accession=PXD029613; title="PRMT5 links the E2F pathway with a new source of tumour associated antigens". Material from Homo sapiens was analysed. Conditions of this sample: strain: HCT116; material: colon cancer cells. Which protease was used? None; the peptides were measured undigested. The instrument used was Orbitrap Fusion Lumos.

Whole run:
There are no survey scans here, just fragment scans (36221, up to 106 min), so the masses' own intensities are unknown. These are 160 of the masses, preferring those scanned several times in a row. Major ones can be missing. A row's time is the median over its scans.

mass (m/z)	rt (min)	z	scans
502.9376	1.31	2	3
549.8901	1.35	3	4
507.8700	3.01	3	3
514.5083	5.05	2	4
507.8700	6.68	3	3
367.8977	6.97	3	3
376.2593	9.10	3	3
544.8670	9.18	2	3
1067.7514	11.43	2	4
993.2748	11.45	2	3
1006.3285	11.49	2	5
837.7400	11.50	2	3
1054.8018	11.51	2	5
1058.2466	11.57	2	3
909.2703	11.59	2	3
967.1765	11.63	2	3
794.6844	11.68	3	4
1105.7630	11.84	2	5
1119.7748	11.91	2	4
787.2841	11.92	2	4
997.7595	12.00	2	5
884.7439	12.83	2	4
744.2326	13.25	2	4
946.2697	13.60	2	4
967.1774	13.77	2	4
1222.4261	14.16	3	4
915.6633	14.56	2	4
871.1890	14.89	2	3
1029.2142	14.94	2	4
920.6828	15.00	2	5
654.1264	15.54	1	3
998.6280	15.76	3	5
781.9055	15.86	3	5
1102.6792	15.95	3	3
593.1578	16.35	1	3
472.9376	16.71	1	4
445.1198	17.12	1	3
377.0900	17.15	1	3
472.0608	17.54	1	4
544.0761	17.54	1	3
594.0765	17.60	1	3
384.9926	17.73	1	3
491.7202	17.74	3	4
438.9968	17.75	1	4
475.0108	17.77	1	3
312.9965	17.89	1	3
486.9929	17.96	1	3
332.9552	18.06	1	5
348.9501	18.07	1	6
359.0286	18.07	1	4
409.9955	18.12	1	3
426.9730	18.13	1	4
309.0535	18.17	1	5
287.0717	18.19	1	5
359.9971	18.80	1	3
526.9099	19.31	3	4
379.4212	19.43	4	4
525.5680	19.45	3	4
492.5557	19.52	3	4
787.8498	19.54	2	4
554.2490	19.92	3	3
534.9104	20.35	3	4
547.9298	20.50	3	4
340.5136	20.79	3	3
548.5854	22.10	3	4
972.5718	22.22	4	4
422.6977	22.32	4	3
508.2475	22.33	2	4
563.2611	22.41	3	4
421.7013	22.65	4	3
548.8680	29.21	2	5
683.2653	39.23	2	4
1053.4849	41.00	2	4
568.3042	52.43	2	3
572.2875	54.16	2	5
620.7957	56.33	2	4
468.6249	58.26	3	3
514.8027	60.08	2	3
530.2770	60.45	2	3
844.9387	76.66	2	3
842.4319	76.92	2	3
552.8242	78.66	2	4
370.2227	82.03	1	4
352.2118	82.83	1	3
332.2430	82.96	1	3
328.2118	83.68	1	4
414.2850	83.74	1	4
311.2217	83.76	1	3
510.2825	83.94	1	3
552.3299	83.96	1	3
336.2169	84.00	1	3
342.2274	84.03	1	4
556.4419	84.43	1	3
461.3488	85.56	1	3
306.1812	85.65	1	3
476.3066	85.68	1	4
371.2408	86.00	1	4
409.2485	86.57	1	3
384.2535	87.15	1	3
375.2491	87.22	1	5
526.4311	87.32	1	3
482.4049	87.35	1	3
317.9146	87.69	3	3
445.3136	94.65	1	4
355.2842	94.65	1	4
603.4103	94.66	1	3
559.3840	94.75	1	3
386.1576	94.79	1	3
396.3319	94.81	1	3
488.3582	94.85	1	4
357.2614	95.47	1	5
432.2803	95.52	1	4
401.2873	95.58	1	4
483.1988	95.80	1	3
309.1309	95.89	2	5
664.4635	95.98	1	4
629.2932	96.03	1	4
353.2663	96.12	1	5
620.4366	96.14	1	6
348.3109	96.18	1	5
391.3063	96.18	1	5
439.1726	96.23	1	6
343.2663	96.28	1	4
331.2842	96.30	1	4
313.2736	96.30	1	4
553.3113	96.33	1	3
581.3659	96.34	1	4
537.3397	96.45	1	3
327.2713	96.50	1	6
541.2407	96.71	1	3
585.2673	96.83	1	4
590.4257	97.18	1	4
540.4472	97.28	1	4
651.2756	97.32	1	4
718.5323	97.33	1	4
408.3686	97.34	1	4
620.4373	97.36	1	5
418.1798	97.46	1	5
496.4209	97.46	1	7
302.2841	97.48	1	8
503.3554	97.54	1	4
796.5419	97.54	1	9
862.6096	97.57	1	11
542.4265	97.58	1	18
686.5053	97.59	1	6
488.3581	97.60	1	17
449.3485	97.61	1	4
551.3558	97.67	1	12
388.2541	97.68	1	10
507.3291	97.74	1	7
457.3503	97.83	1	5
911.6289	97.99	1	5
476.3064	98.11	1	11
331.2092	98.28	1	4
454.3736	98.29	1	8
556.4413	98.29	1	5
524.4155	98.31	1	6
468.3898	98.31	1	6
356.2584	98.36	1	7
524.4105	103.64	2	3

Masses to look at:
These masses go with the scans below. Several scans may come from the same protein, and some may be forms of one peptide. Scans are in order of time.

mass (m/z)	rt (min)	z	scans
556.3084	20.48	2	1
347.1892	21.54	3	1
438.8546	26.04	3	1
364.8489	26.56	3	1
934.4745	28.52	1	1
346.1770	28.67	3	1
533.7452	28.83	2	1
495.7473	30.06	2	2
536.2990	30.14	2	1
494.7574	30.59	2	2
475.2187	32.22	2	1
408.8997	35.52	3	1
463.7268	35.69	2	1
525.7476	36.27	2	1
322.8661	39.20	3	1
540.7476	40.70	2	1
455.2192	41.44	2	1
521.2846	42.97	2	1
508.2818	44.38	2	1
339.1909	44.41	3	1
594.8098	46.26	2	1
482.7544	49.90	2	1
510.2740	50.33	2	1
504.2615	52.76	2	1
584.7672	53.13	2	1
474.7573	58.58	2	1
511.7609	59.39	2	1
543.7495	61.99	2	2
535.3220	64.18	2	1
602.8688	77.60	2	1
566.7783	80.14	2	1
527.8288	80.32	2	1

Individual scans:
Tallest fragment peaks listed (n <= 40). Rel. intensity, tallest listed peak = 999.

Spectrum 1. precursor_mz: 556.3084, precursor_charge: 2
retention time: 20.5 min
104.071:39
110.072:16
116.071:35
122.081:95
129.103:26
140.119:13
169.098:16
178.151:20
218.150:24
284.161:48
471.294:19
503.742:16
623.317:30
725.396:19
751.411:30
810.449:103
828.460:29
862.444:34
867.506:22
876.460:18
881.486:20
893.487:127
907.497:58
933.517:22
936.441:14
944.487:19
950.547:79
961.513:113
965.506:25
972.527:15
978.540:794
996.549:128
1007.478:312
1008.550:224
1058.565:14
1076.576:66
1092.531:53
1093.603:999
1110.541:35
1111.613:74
Candidate: none found

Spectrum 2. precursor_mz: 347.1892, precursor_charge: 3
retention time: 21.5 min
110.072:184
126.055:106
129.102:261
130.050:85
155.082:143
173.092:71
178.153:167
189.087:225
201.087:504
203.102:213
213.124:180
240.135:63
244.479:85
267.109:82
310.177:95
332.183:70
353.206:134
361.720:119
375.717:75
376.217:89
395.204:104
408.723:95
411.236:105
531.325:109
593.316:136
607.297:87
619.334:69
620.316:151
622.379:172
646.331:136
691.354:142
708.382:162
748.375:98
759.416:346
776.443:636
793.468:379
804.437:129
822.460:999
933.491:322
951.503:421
Candidate: KEHKNLAEA
Posterior probability: 90%
Fragment assignments:
201.087 y2-H2O
933.491 b8-NH3
110.072 imm(H)
620.316 b5-NH3
804.437 b7-NH3
411.236 b7 2+
395.204 b3
375.717 b6 2+
619.334 b5-H2O
240.135 b2-H2O
Apparently also in the isolation window: SEAERRPPP/3 at m/z 346.85, with y2 213.124, y3 310.177, y5 622.379, y7 822.460, y8 951.503

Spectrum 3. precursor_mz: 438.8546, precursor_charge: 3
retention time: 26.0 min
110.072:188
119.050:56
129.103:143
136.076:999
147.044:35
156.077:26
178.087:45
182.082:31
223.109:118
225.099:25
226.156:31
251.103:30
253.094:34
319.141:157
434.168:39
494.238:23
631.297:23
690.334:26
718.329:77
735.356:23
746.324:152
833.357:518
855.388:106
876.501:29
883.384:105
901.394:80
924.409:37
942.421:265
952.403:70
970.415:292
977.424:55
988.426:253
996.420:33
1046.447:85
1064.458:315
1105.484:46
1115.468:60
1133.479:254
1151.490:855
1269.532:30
Candidate: YSSYRSHDHY
Posterior probability: 99%
Fragment assignments:
136.076 imm(Y)
1151.490 y9
1064.458 y8
1133.479 b9
110.072 imm(H)
319.141 y2
223.109 a2
1046.447 y8-H2O
1115.468 b9-H2O
977.424 y7
1105.484 a9
434.168 y3
253.094 internal HD
996.420 b8
182.082 y1
251.103 b2
225.099 internal SH
494.238 internal SSYR

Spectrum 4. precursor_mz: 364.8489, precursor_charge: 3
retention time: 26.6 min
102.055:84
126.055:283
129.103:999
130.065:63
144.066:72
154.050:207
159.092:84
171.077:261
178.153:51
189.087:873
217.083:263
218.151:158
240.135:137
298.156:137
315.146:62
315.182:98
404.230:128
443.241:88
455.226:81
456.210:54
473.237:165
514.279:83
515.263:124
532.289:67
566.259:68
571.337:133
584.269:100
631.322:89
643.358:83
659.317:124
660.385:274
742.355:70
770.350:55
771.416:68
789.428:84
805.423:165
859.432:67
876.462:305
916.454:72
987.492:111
Candidate: SESEKQWKA
Posterior probability: 99%
Fragment assignments:
189.087 a2
876.462 y7
660.385 y5
217.083 b2
473.237 internal SEKQ
218.151 y2
571.337 internal KQWK
404.230 y3
515.263 y4-NH3
987.492 y8-H2O
315.182 internal WK
443.241 internal KQW
789.428 y6
102.055 imm(E)
159.092 imm(W)
643.358 y5-NH3
514.279 y4-H2O
771.416 y6-H2O
859.432 y7-NH3
532.289 y4
315.146 internal QW

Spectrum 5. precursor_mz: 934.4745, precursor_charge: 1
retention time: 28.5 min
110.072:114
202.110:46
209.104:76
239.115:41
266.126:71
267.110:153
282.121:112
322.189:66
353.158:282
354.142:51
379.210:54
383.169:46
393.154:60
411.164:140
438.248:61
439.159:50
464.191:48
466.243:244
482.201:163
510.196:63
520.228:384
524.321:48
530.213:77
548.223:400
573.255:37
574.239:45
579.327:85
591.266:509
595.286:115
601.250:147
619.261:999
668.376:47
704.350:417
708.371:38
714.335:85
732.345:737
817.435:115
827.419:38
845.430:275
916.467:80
Candidate: HESGHAIIA
Posterior probability: 99%
Fragment assignments:
619.261 b6
732.345 b7
591.266 a6
704.350 a7
548.223 b5
520.228 a5
353.158 internal SGHA
845.430 b8
267.110 b2
601.250 b6-H2O
411.164 b4
817.435 a8
110.072 imm(H)
282.121 internal SGH
714.335 b7-H2O
916.467 precursor-H2O
530.213 b5-H2O
209.104 internal HA
266.126 internal GHA
322.189 internal HAI
393.154 b4-H2O
379.210 internal GHAI
354.142 b3
524.321 y5
668.376 y7
383.169 a4
239.115 a2
827.419 b8-H2O

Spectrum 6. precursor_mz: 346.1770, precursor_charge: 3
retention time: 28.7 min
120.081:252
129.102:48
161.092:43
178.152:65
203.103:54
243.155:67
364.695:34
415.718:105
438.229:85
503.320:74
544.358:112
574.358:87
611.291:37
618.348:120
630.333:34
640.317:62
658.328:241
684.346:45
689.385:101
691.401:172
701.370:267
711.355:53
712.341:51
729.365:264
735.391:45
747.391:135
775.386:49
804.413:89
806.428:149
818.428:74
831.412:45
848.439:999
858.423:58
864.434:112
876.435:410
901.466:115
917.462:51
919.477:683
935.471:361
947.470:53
Candidate: TEDRRAFAA
Posterior probability: 99%
Fragment assignments:
848.439 a7
919.477 a8
876.435 b7
935.471 y8
701.370 a6
729.365 b6
120.081 imm(F)
658.328 b5
691.401 y6
806.428 y7
640.317 b5-H2O
858.423 b7-H2O
203.103 a2
947.470 b8
711.355 b6-H2O
917.462 y8-H2O
712.341 b6-NH3
161.092 y2
630.333 a5

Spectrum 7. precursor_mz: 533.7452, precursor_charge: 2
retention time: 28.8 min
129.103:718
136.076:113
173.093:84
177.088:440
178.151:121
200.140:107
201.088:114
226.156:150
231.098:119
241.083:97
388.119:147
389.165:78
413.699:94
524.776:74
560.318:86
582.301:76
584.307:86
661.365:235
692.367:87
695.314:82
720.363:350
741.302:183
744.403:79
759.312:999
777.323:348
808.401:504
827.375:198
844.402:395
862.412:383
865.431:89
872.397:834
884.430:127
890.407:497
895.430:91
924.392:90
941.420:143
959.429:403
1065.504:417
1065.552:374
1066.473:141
Candidate: EEM[+15.9949]TRNISA
Posterior probability: 99%
Fragment assignments:
759.312 b6-H2O
872.397 b7-H2O
808.401 y7
890.407 b7
177.088 y2
959.429 b8-H2O
862.412 a7
777.323 b6
661.365 y6
388.119 b3-H2O
231.098 a2
241.083 b2-H2O
560.318 y5
744.403 y7-CH4SO
389.165 b6 2+

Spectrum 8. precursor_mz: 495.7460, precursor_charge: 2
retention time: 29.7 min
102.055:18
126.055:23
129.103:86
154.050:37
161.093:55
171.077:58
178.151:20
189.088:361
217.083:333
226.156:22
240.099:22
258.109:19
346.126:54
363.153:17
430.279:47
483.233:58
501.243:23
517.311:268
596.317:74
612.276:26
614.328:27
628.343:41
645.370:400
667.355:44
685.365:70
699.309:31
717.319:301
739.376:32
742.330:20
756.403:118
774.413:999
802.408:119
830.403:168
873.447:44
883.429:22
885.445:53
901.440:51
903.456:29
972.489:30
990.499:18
Candidate: SEEQSRLAA
Posterior probability: 99%
Fragment assignments:
774.413 y7
645.370 y6
189.088 a2
217.083 b2
717.319 b6
517.311 y5
830.403 b7
802.408 a7
756.403 y7-H2O
161.093 y2
346.126 b3
885.445 y8-H2O
901.440 b8
430.279 y4
873.447 a8
628.343 y6-NH3
699.309 b6-H2O
903.456 y8
501.243 internal EQSR
240.099 internal EQ-H2O
883.429 b8-H2O
258.109 internal EQ
102.055 imm(E)

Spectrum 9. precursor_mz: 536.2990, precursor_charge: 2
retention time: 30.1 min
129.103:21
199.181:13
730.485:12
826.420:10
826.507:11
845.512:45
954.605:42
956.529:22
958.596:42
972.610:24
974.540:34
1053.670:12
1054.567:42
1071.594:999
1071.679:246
Candidate: REQSSRVLP
Posterior probability: 60%
Fragment assignments:
1071.594 precursor
956.529 b8
826.420 b7-NH3
Apparently also in the isolation window: ILDKKVEKV/2 at m/z 536.34, with y6 730.485, b7 826.507, y7 845.512, b8 954.605, y8 958.596

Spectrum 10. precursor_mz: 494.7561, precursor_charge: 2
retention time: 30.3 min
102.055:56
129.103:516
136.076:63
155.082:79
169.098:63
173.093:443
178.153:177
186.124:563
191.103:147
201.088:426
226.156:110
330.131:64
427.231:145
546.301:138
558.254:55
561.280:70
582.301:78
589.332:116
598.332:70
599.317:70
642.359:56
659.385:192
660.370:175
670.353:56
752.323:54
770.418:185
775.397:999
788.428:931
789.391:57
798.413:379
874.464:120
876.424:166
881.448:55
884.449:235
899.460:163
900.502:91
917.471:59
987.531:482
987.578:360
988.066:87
Candidate: AEELRAQTA
Posterior probability: 99%
Fragment assignments:
788.428 y7
173.093 a2
201.088 b2
798.413 b7
659.385 y6
770.418 y7-H2O
899.460 b8
191.103 y2
546.301 y5
599.317 b5
330.131 b3
917.471 y8
642.359 y6-NH3
102.055 imm(E)
670.353 b6
881.448 b8-H2O

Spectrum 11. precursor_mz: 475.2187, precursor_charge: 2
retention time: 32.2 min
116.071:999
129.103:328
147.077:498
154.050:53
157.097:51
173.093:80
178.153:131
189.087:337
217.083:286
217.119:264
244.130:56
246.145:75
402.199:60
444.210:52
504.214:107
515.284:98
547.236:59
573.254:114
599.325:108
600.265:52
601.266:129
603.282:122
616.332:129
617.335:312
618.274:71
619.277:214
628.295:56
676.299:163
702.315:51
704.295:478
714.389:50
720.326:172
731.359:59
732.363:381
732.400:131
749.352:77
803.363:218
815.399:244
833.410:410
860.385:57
Candidate: AEKDEMVGA
Posterior probability: 99%
Fragment assignments:
147.077 y2
704.295 b6
803.363 b7
676.299 a6
573.254 b5
504.214 internal KDEM
173.093 a2
749.352 y7
246.145 y3
860.385 b8
444.210 b4

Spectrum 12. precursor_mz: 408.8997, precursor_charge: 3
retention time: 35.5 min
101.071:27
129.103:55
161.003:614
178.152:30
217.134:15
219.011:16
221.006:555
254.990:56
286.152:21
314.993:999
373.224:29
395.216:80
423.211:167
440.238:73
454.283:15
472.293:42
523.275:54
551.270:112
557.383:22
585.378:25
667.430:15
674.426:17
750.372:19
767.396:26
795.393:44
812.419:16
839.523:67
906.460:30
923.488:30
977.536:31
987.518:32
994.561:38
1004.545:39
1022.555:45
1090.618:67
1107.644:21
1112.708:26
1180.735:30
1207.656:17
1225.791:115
Candidate: REHQPFKVLA
Posterior probability: 99%
Fragment assignments:
423.211 b3
551.270 b4
395.216 a3
523.275 a4
1022.555 b8
795.393 b6
1004.545 b8-H2O
994.561 a8
906.460 b7-NH3
923.488 b7
101.071 imm(Q)
767.396 a6
286.152 b2
674.426 y6

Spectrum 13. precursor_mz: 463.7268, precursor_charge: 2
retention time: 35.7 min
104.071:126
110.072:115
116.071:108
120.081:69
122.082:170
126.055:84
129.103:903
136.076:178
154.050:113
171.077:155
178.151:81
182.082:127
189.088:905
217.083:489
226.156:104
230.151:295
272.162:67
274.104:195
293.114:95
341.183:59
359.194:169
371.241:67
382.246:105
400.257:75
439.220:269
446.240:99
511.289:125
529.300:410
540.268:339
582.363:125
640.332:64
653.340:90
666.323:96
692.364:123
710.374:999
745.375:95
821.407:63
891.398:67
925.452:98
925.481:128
Candidate: SEGLTKEY
Posterior probability: 99%
Fragment assignments:
710.374 y6
189.088 a2
217.083 b2
540.268 y4
230.151 internal TK
439.220 y3
274.104 b3
136.076 imm(Y)
359.194 internal TKE
182.082 y1
692.364 y6-H2O
745.375 b7
293.114 y2-H2O
400.257 internal GLTK
272.162 internal GLT
821.407 y7-H2O
341.183 internal TKE-H2O

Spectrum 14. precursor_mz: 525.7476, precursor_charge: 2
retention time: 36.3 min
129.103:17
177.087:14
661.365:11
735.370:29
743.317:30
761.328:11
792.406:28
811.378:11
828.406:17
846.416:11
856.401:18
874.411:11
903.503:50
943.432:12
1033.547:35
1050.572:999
Against scan 7, this peptide measures about 16.00 Da lighter. The peaks in common include scan 7's y2 and y6. Moved by the same mass: that scan's b6 to 761.328, b7 to 874.411, y7 to 792.406.
Candidate: EEMTRNISA
Posterior probability: 90%
Fragment assignments:
743.317 b6-H2O
792.406 y7
856.401 b7-H2O
177.087 y2
943.432 b8-H2O
661.365 y6
874.411 b7
846.416 a7
761.328 b6

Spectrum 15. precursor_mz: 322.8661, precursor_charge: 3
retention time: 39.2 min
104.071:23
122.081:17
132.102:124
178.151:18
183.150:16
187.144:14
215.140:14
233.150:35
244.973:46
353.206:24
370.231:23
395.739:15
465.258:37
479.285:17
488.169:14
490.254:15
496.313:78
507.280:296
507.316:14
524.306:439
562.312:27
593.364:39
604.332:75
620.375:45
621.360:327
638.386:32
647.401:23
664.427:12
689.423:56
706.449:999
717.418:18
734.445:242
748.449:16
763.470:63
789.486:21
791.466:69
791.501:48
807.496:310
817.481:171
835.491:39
Candidate: RRGPGPLTL
Posterior probability: 99%
Fragment assignments:
706.449 a7
524.306 b5
621.360 b6
807.496 a8
507.280 b5-NH3
734.445 b7
817.481 b8-H2O
132.102 y1
496.313 a5
604.332 b6-NH3
593.364 a6
835.491 b8
233.150 y2
353.206 b3-NH3
370.231 b3
717.418 b7-NH3
215.140 y2-H2O

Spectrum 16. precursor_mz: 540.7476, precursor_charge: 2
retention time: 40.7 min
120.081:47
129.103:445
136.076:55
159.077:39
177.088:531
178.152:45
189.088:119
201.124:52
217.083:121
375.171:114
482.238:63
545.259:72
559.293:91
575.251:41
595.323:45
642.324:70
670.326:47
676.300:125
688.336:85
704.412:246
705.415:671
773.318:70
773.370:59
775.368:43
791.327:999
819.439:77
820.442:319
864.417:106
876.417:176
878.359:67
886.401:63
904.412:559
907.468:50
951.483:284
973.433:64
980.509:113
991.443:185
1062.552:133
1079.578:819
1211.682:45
Candidate: SEEKAMDISA
Posterior probability: 99%
Fragment assignments:
791.327 b7
904.412 b8
177.088 y2
991.443 b9
876.417 a8
676.300 b6
217.083 b2
189.088 a2
864.417 y8
545.259 b5
773.318 b7-H2O
973.433 b9-H2O
886.401 b8-H2O
201.124 internal IS
159.077 y2-H2O

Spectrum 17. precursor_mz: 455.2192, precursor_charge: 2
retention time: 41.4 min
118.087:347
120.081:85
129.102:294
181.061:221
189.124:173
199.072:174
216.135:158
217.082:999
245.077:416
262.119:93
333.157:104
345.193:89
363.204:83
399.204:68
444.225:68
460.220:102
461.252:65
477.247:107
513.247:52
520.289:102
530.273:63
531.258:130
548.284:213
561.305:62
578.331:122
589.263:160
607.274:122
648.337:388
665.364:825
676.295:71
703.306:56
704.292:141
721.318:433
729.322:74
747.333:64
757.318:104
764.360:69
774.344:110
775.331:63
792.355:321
Candidate: DESKFNAV
Posterior probability: 99%
Fragment assignments:
217.082 a2
665.364 y6
721.318 b6
245.077 b2
648.337 y6-NH3
118.087 y1
792.355 b7
189.124 y2
589.263 b5-H2O
216.135 internal SK
704.292 b6-NH3
607.274 b5
578.331 y5
774.344 b7-H2O
477.247 internal SKFN
333.157 internal FNA
262.119 internal FN
345.193 internal SKF-H2O
120.081 imm(F)
363.204 internal SKF
764.360 a7
461.252 internal KFNA
775.331 b7-NH3
561.305 y5-NH3
703.306 b6-H2O

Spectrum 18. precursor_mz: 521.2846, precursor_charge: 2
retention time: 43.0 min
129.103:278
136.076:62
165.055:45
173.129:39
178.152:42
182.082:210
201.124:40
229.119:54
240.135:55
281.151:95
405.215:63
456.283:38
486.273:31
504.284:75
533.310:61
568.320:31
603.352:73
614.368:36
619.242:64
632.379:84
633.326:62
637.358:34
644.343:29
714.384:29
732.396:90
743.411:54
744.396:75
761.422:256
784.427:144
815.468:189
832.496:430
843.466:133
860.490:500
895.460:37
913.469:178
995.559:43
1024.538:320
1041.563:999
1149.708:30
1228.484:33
Candidate: KEFKVEVY
Posterior probability: 99%
Fragment assignments:
1041.563 precursor
860.490 b7
832.496 a7
761.422 b6
182.082 y1
913.469 y7
784.427 y6
843.466 b7-NH3
281.151 y2
632.379 b5
504.284 internal EFKV
744.396 b6-NH3
405.215 b3
136.076 imm(Y)
533.310 b4
240.135 b2-H2O
229.119 internal VE
743.411 b6-H2O
201.124 internal VE-CO
456.283 internal KVEV
895.460 y7-H2O
614.368 b5-H2O
637.358 y5

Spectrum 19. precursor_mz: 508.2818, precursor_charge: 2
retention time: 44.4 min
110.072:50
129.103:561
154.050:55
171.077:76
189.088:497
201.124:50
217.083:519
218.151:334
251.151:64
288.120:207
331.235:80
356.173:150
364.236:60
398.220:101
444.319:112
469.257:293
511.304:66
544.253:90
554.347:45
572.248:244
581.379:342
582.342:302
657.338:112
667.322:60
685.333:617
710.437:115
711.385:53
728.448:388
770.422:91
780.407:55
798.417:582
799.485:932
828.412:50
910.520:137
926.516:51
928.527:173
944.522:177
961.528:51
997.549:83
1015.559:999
Candidate: SEAFHLIKA
Posterior probability: 99%
Fragment assignments:
1015.559 precursor
799.485 y7
685.333 b6
798.417 b7
217.083 b2
189.088 a2
728.448 y6
581.379 y5
218.151 y2
469.257 internal AFHL
572.248 b5
288.120 b3
928.527 y8
356.173 internal AFH
910.520 y8-H2O
444.319 y4
657.338 a6
398.220 internal FHL
770.422 a7
544.253 a5
331.235 y3
511.304 internal FHLI
251.151 internal HL
364.236 internal HLI
667.322 b6-H2O
780.407 b7-H2O
926.516 b8
110.072 imm(H)
201.124 y2-NH3

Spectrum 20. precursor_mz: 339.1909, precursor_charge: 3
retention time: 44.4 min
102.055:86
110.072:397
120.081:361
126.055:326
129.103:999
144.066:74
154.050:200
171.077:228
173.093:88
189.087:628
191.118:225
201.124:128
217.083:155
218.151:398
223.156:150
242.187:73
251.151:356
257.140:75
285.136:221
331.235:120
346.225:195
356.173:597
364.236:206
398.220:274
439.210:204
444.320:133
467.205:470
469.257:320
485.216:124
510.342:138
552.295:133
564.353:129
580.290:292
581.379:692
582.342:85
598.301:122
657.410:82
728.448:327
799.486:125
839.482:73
The same neutral mass as scan 19, at another charge and at about the same time. Recurring here: that scan's b2, y2, y3, y4, y5, y6 and y7.
Candidate: SEAFHLIKA
Posterior probability: 99%
Fragment assignments:
581.379 y5
189.087 a2
356.173 internal AFH
218.151 y2
110.072 imm(H)
120.081 imm(F)
728.448 y6
469.257 internal AFHL
398.220 internal FHL
364.236 internal HLI
217.083 b2
444.320 y4
564.353 y5-NH3
201.124 y2-NH3
799.486 y7
485.216 internal EAFH
331.235 y3
102.055 imm(E)

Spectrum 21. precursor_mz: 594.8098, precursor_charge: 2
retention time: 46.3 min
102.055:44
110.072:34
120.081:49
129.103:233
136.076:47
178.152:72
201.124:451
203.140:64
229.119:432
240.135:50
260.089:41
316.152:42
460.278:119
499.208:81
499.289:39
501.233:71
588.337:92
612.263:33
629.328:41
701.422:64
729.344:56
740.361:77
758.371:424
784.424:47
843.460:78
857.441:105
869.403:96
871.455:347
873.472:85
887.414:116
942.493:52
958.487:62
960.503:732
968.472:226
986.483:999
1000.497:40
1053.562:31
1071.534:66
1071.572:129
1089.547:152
Candidate: VESGDLQKEIA
Posterior probability: 99%
Fragment assignments:
986.483 b9
960.503 y9
201.124 a2
229.119 b2
968.472 b9-H2O
1089.547 y10
460.278 y4
857.441 b8
588.337 y5
873.472 y8
1071.534 y10-H2O
701.422 y6
203.140 y2
958.487 a9
729.344 b7
942.493 y9-H2O
102.055 imm(E)
316.152 b3
260.089 internal SGD
499.289 internal LQKE

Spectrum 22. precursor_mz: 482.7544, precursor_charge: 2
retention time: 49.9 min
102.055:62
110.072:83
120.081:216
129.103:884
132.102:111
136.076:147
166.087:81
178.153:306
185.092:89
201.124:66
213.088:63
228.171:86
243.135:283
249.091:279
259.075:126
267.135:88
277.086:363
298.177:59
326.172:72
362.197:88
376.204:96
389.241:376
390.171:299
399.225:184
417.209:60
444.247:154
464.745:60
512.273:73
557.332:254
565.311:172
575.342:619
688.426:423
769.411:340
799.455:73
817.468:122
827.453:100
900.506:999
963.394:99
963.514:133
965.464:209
Candidate: M[+15.9949]EISVKEL
Posterior probability: 99%
Fragment assignments:
575.342 y5
688.426 y6
389.241 y3
277.086 b2
769.411 b7-CH4SO
390.171 b3
243.135 y2-H2O
249.091 a2
557.332 y5-H2O
444.247 internal SVKE
259.075 b2-H2O
817.468 y7
132.102 y1
228.171 internal VK
512.273 b5-CH4SO
799.455 y7-H2O
326.172 b3-CH4SO
201.124 internal IS
213.088 b2-CH4SO
102.055 imm(E)
417.209 b7 2+

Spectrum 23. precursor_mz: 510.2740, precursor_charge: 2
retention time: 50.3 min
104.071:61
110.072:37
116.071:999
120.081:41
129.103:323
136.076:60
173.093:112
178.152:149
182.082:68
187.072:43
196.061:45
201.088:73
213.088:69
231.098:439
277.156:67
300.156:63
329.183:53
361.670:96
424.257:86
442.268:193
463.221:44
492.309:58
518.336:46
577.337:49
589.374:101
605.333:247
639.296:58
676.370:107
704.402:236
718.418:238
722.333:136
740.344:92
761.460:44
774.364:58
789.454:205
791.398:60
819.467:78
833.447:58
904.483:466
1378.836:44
Candidate: AEKLYLADP
Posterior probability: 99%
Fragment assignments:
116.071 y1
904.483 b8
231.098 y2
605.333 b5
718.418 b6
789.454 b7
442.268 b4
173.093 a2
424.257 b4-H2O
819.467 y7
201.088 b2
213.088 y2-H2O
277.156 internal LY
300.156 internal LAD
136.076 imm(Y)
329.183 b3
577.337 a5
518.336 internal KLYL
463.221 internal YLAD
761.460 a7
187.072 internal AD

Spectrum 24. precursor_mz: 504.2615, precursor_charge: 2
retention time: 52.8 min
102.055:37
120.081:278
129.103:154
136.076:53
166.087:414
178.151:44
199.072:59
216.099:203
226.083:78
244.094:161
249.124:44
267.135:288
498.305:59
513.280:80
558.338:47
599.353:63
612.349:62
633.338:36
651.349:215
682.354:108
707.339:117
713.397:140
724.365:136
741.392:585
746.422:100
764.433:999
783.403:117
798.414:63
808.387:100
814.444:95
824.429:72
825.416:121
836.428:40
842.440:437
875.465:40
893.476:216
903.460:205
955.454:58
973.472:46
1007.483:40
Candidate: NEIRLDTF
Posterior probability: 99%
Fragment assignments:
764.433 y6
741.392 b6
842.440 b7
166.087 y1
267.135 y2
120.081 imm(F)
893.476 y7
651.349 y5
216.099 a2
244.094 b2
713.397 a6
724.365 b6-NH3
825.416 b7-NH3
746.422 y6-H2O
814.444 a7
513.280 b4
226.083 b2-H2O
824.429 b7-H2O
498.305 internal IRLD
249.124 y2-H2O
875.465 y7-H2O
102.055 imm(E)
633.338 y5-H2O

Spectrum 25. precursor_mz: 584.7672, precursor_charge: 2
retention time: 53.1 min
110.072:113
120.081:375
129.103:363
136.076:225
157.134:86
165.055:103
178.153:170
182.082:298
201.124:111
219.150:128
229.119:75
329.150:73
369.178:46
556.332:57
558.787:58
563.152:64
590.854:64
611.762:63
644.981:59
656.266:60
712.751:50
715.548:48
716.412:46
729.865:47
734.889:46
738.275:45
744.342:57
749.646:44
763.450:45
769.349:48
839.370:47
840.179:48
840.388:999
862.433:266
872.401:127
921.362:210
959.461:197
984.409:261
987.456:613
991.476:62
Candidate: no reliable match

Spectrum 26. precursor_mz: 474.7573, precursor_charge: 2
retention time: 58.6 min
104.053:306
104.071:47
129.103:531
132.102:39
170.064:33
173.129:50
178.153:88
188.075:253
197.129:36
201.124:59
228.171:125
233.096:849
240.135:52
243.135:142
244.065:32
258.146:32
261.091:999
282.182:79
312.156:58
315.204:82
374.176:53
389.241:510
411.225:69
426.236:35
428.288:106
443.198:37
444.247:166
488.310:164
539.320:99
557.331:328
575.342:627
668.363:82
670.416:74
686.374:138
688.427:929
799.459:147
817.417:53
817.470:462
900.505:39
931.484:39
Compared with scan 22, the neutral mass is about 15.99 Da lighter. Shared peaks include scan 22's y1, y3, y5, y6 and y7. Shifted by that mass: that scan's b2 to 261.091, b3 to 374.176.
Candidate: MEISVKEL
Posterior probability: 99%
Fragment assignments:
261.091 b2
688.427 y6
233.096 a2
575.342 y5
389.241 y3
817.470 y7
557.331 y5-H2O
104.053 imm(M)
444.247 internal SVKE
488.310 y4
799.459 y7-H2O
243.135 y2-H2O
228.171 internal VK
428.288 internal ISVK
315.204 internal SVK
670.416 y6-H2O
201.124 internal IS
817.417 b7
374.176 b3
240.135 internal KE-H2O
173.129 internal IS-CO
132.102 y1
443.198 b4-H2O
258.146 internal KE

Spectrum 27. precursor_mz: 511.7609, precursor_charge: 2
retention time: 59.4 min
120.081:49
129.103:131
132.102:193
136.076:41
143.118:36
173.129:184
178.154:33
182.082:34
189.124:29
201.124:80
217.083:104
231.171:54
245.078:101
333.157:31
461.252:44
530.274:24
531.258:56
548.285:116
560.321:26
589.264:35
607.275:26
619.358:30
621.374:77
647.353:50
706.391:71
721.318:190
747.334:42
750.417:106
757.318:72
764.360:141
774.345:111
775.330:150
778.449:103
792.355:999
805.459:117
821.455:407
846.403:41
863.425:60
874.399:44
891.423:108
Against scan 17, the neutral mass is about 113.08 Da heavier. Shared peaks include that scan's b2, b5, b6 and b7. Shifted by that mass: that scan's y1 to 231.171 (y2 here), y6 to 778.449 (y7 here).
Candidate: DESKFNAVL
Posterior probability: 99%
Fragment assignments:
792.355 b7
132.102 y1
721.318 b6
775.330 b7-NH3
764.360 a7
774.345 b7-H2O
891.423 b8
217.083 a2
778.449 y7
245.078 b2
863.425 a8
231.171 y2
120.081 imm(F)
461.252 internal KFNA
874.399 b8-NH3
589.264 b5-H2O
333.157 internal FNA
607.275 b5

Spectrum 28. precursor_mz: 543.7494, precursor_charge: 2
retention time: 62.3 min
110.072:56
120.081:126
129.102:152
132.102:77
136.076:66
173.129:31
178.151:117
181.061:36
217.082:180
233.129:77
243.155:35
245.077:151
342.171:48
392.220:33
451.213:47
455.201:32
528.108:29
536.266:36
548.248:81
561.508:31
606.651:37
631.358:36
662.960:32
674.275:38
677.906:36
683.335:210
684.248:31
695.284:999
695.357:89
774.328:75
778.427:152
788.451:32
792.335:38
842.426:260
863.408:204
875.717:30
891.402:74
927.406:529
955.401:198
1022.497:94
Candidate: DEFRM[+15.9949]PYL
Posterior probability: 99%
Fragment assignments:
695.284 b5
927.406 a7
842.426 y6
955.401 b7
217.082 a2
778.427 y6-CH4SO
245.077 b2
120.081 imm(F)
695.357 y5
548.248 b4
132.102 y1
774.328 b6-H2O
891.402 b7-CH4SO
136.076 imm(Y)
451.213 internal FRM[+15.9949]
792.335 b6
631.358 y5-CH4SO
392.220 y3

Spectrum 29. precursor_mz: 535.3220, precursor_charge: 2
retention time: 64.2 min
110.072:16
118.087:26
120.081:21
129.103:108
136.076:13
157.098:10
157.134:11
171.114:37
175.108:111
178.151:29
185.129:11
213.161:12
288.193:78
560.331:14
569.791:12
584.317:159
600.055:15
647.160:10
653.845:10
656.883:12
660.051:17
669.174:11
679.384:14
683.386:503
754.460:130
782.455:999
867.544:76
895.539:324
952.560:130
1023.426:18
Candidate: RLAGADVVLGV
Posterior probability: 99%
Fragment assignments:
782.455 b8
683.386 b7
895.539 b9
584.317 b6
754.460 a8
952.560 b10
175.108 y2
288.193 y3
867.544 a9
171.114 internal LG
118.087 y1
213.161 internal VL
157.134 internal LA-CO
185.129 internal LA
157.098 y2-H2O

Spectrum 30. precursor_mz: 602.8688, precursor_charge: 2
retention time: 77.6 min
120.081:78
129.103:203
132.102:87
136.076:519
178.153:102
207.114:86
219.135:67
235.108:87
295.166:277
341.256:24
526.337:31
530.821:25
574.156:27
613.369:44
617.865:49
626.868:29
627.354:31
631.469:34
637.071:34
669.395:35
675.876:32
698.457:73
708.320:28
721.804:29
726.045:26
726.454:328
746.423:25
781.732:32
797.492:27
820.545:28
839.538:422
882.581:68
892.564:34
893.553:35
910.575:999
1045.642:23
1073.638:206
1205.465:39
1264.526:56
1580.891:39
Candidate: KLVGQSIIAYL
Posterior probability: 99%
Fragment assignments:
910.575 b9
136.076 imm(Y)
839.538 b8
726.454 b7
295.166 y2
1073.638 b10
235.108 internal AY
132.102 y1
207.114 internal AY-CO
698.457 a7
882.581 a9
613.369 b6
893.553 b9-NH3
892.564 b9-H2O
526.337 b5
341.256 b3
1045.642 a10

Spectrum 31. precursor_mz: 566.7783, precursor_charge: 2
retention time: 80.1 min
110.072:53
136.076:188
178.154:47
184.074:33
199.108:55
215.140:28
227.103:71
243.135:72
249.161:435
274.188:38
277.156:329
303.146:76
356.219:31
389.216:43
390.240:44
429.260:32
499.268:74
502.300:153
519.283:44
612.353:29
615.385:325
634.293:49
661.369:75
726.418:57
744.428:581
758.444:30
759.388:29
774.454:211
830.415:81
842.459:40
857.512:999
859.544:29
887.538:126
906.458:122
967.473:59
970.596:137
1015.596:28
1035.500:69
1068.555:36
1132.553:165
Candidate: PEFM[+15.9949]LPVHF
Posterior probability: 85%
Close rivals: PEYMLPVHF, probability 5%
Different peptides fit this precursor.
Fragment assignments (best match):
1132.553 precursor
906.458 y7
830.415 b7
303.146 y2
499.268 y4
227.103 b2
1035.500 y8
967.473 b8
199.108 a2
110.072 imm(H)
634.293 b5
842.459 y7-CH4SO
612.353 y5
759.388 y6
Apparently also in the isolation window: YLIELIDRV/2 at m/z 567.33, with y2 274.188, b2 277.156, y3 389.216, b3 390.240, y4 502.300, b4 519.283, y5 615.385, y6 744.428, y7 857.512, y8 970.596

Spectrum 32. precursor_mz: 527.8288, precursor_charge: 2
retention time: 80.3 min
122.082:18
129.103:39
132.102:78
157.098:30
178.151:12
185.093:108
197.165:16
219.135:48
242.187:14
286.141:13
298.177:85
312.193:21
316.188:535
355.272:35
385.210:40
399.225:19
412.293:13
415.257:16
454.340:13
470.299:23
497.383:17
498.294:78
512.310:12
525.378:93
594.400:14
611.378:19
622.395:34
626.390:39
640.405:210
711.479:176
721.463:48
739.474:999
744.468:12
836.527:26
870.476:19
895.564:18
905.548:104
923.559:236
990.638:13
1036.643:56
Candidate: KLLGLDVPSL
Posterior probability: 99%
Fragment assignments:
739.474 b7
316.188 y3
923.559 b9
640.405 b6
711.479 a7
185.093 internal PS
905.548 b9-H2O
525.378 b5
298.177 y3-H2O
132.102 y1
219.135 y2
721.463 b7-H2O
385.210 internal GLDV
355.272 b3
622.395 b6-H2O
157.098 internal PS-CO
836.527 b8
312.193 b6-NH3 2+
399.225 internal LGLD
895.564 a9
497.383 a5
415.257 y4
242.187 b2
286.141 internal GLD
412.293 b4

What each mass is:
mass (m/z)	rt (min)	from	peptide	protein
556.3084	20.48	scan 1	unknown	-
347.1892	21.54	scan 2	KEHKNLAEA	YME1L1
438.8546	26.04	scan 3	YSSYRSHDHY	PPRC1
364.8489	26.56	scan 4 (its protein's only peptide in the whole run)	SESEKQWKA	CDKN2AIPNL (rests on one peptide)
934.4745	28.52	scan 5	HESGHAIIA	YME1L1
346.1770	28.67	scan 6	TEDRRAFAA	CAD
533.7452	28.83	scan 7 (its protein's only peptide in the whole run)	EEM[+15.9949]TRNISA	MPP1 (rests on one peptide)
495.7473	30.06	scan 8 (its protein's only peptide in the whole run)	SEEQSRLAA	TBP (or a close relative) (rests on one peptide)
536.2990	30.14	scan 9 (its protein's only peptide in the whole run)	REQSSRVLP (uncertain)	CDAN1, if the peptide is right (rests on one peptide)
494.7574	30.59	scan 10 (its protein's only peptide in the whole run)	AEELRAQTA	DICER1 (rests on one peptide)
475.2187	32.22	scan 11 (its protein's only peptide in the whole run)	AEKDEMVGA	SNX18 (or a close relative) (rests on one peptide)
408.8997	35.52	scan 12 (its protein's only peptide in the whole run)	REHQPFKVLA	RLIG1 (rests on one peptide)
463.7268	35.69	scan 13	SEGLTKEY	BCAP31
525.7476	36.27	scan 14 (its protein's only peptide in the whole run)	EEMTRNISA	MPP1 (rests on one peptide)
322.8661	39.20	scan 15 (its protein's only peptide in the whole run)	RRGPGPLTL	FLYWCH1 (rests on one peptide)
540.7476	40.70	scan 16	SEEKAMDISA	CEP170
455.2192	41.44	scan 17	DESKFNAV	ANXA11
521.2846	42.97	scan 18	KEFKVEVY	MACF1
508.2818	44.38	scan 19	SEAFHLIKA	GOLGA1
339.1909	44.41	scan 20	SEAFHLIKA	GOLGA1
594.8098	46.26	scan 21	VESGDLQKEIA	FANCI
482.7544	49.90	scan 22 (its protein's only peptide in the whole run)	M[+15.9949]EISVKEL	CAPN1 (rests on one peptide)
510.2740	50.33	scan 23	AEKLYLADP	SRP9
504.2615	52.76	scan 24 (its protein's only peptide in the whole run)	NEIRLDTF	BRINP1 (rests on one peptide)
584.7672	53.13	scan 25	unknown	-
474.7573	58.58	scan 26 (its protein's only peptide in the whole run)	MEISVKEL	CAPN1 (rests on one peptide)
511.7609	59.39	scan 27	DESKFNAVL	ANXA11
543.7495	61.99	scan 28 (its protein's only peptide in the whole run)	DEFRM[+15.9949]PYL	STAU1 (rests on one peptide)
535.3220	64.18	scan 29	RLAGADVVLGV	CAD
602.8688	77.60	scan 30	KLVGQSIIAYL	COPA
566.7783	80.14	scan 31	PEFM[+15.9949]LPVHF	PYGL
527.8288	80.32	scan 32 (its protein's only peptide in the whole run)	KLLGLDVPSL	BRF2 (rests on one peptide)

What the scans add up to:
- Scans 2 and 5: 2 peptides of ATP-dependent zinc metalloprotease YME1L1 (YME1L1, Q96TA2). These scans cover residues 599-607 and 741-749 of its 773 residues.
- Scans 6 and 29: 2 peptides of Multifunctional protein CAD (CAD, P27708). These scans cover residues 512-520 and 1270-1280 of its 2225 residues.
- Scans 17 and 27: 2 peptides of Annexin A11 (ANXA11, P50995). These scans cover residues 375-383 of its 505 residues.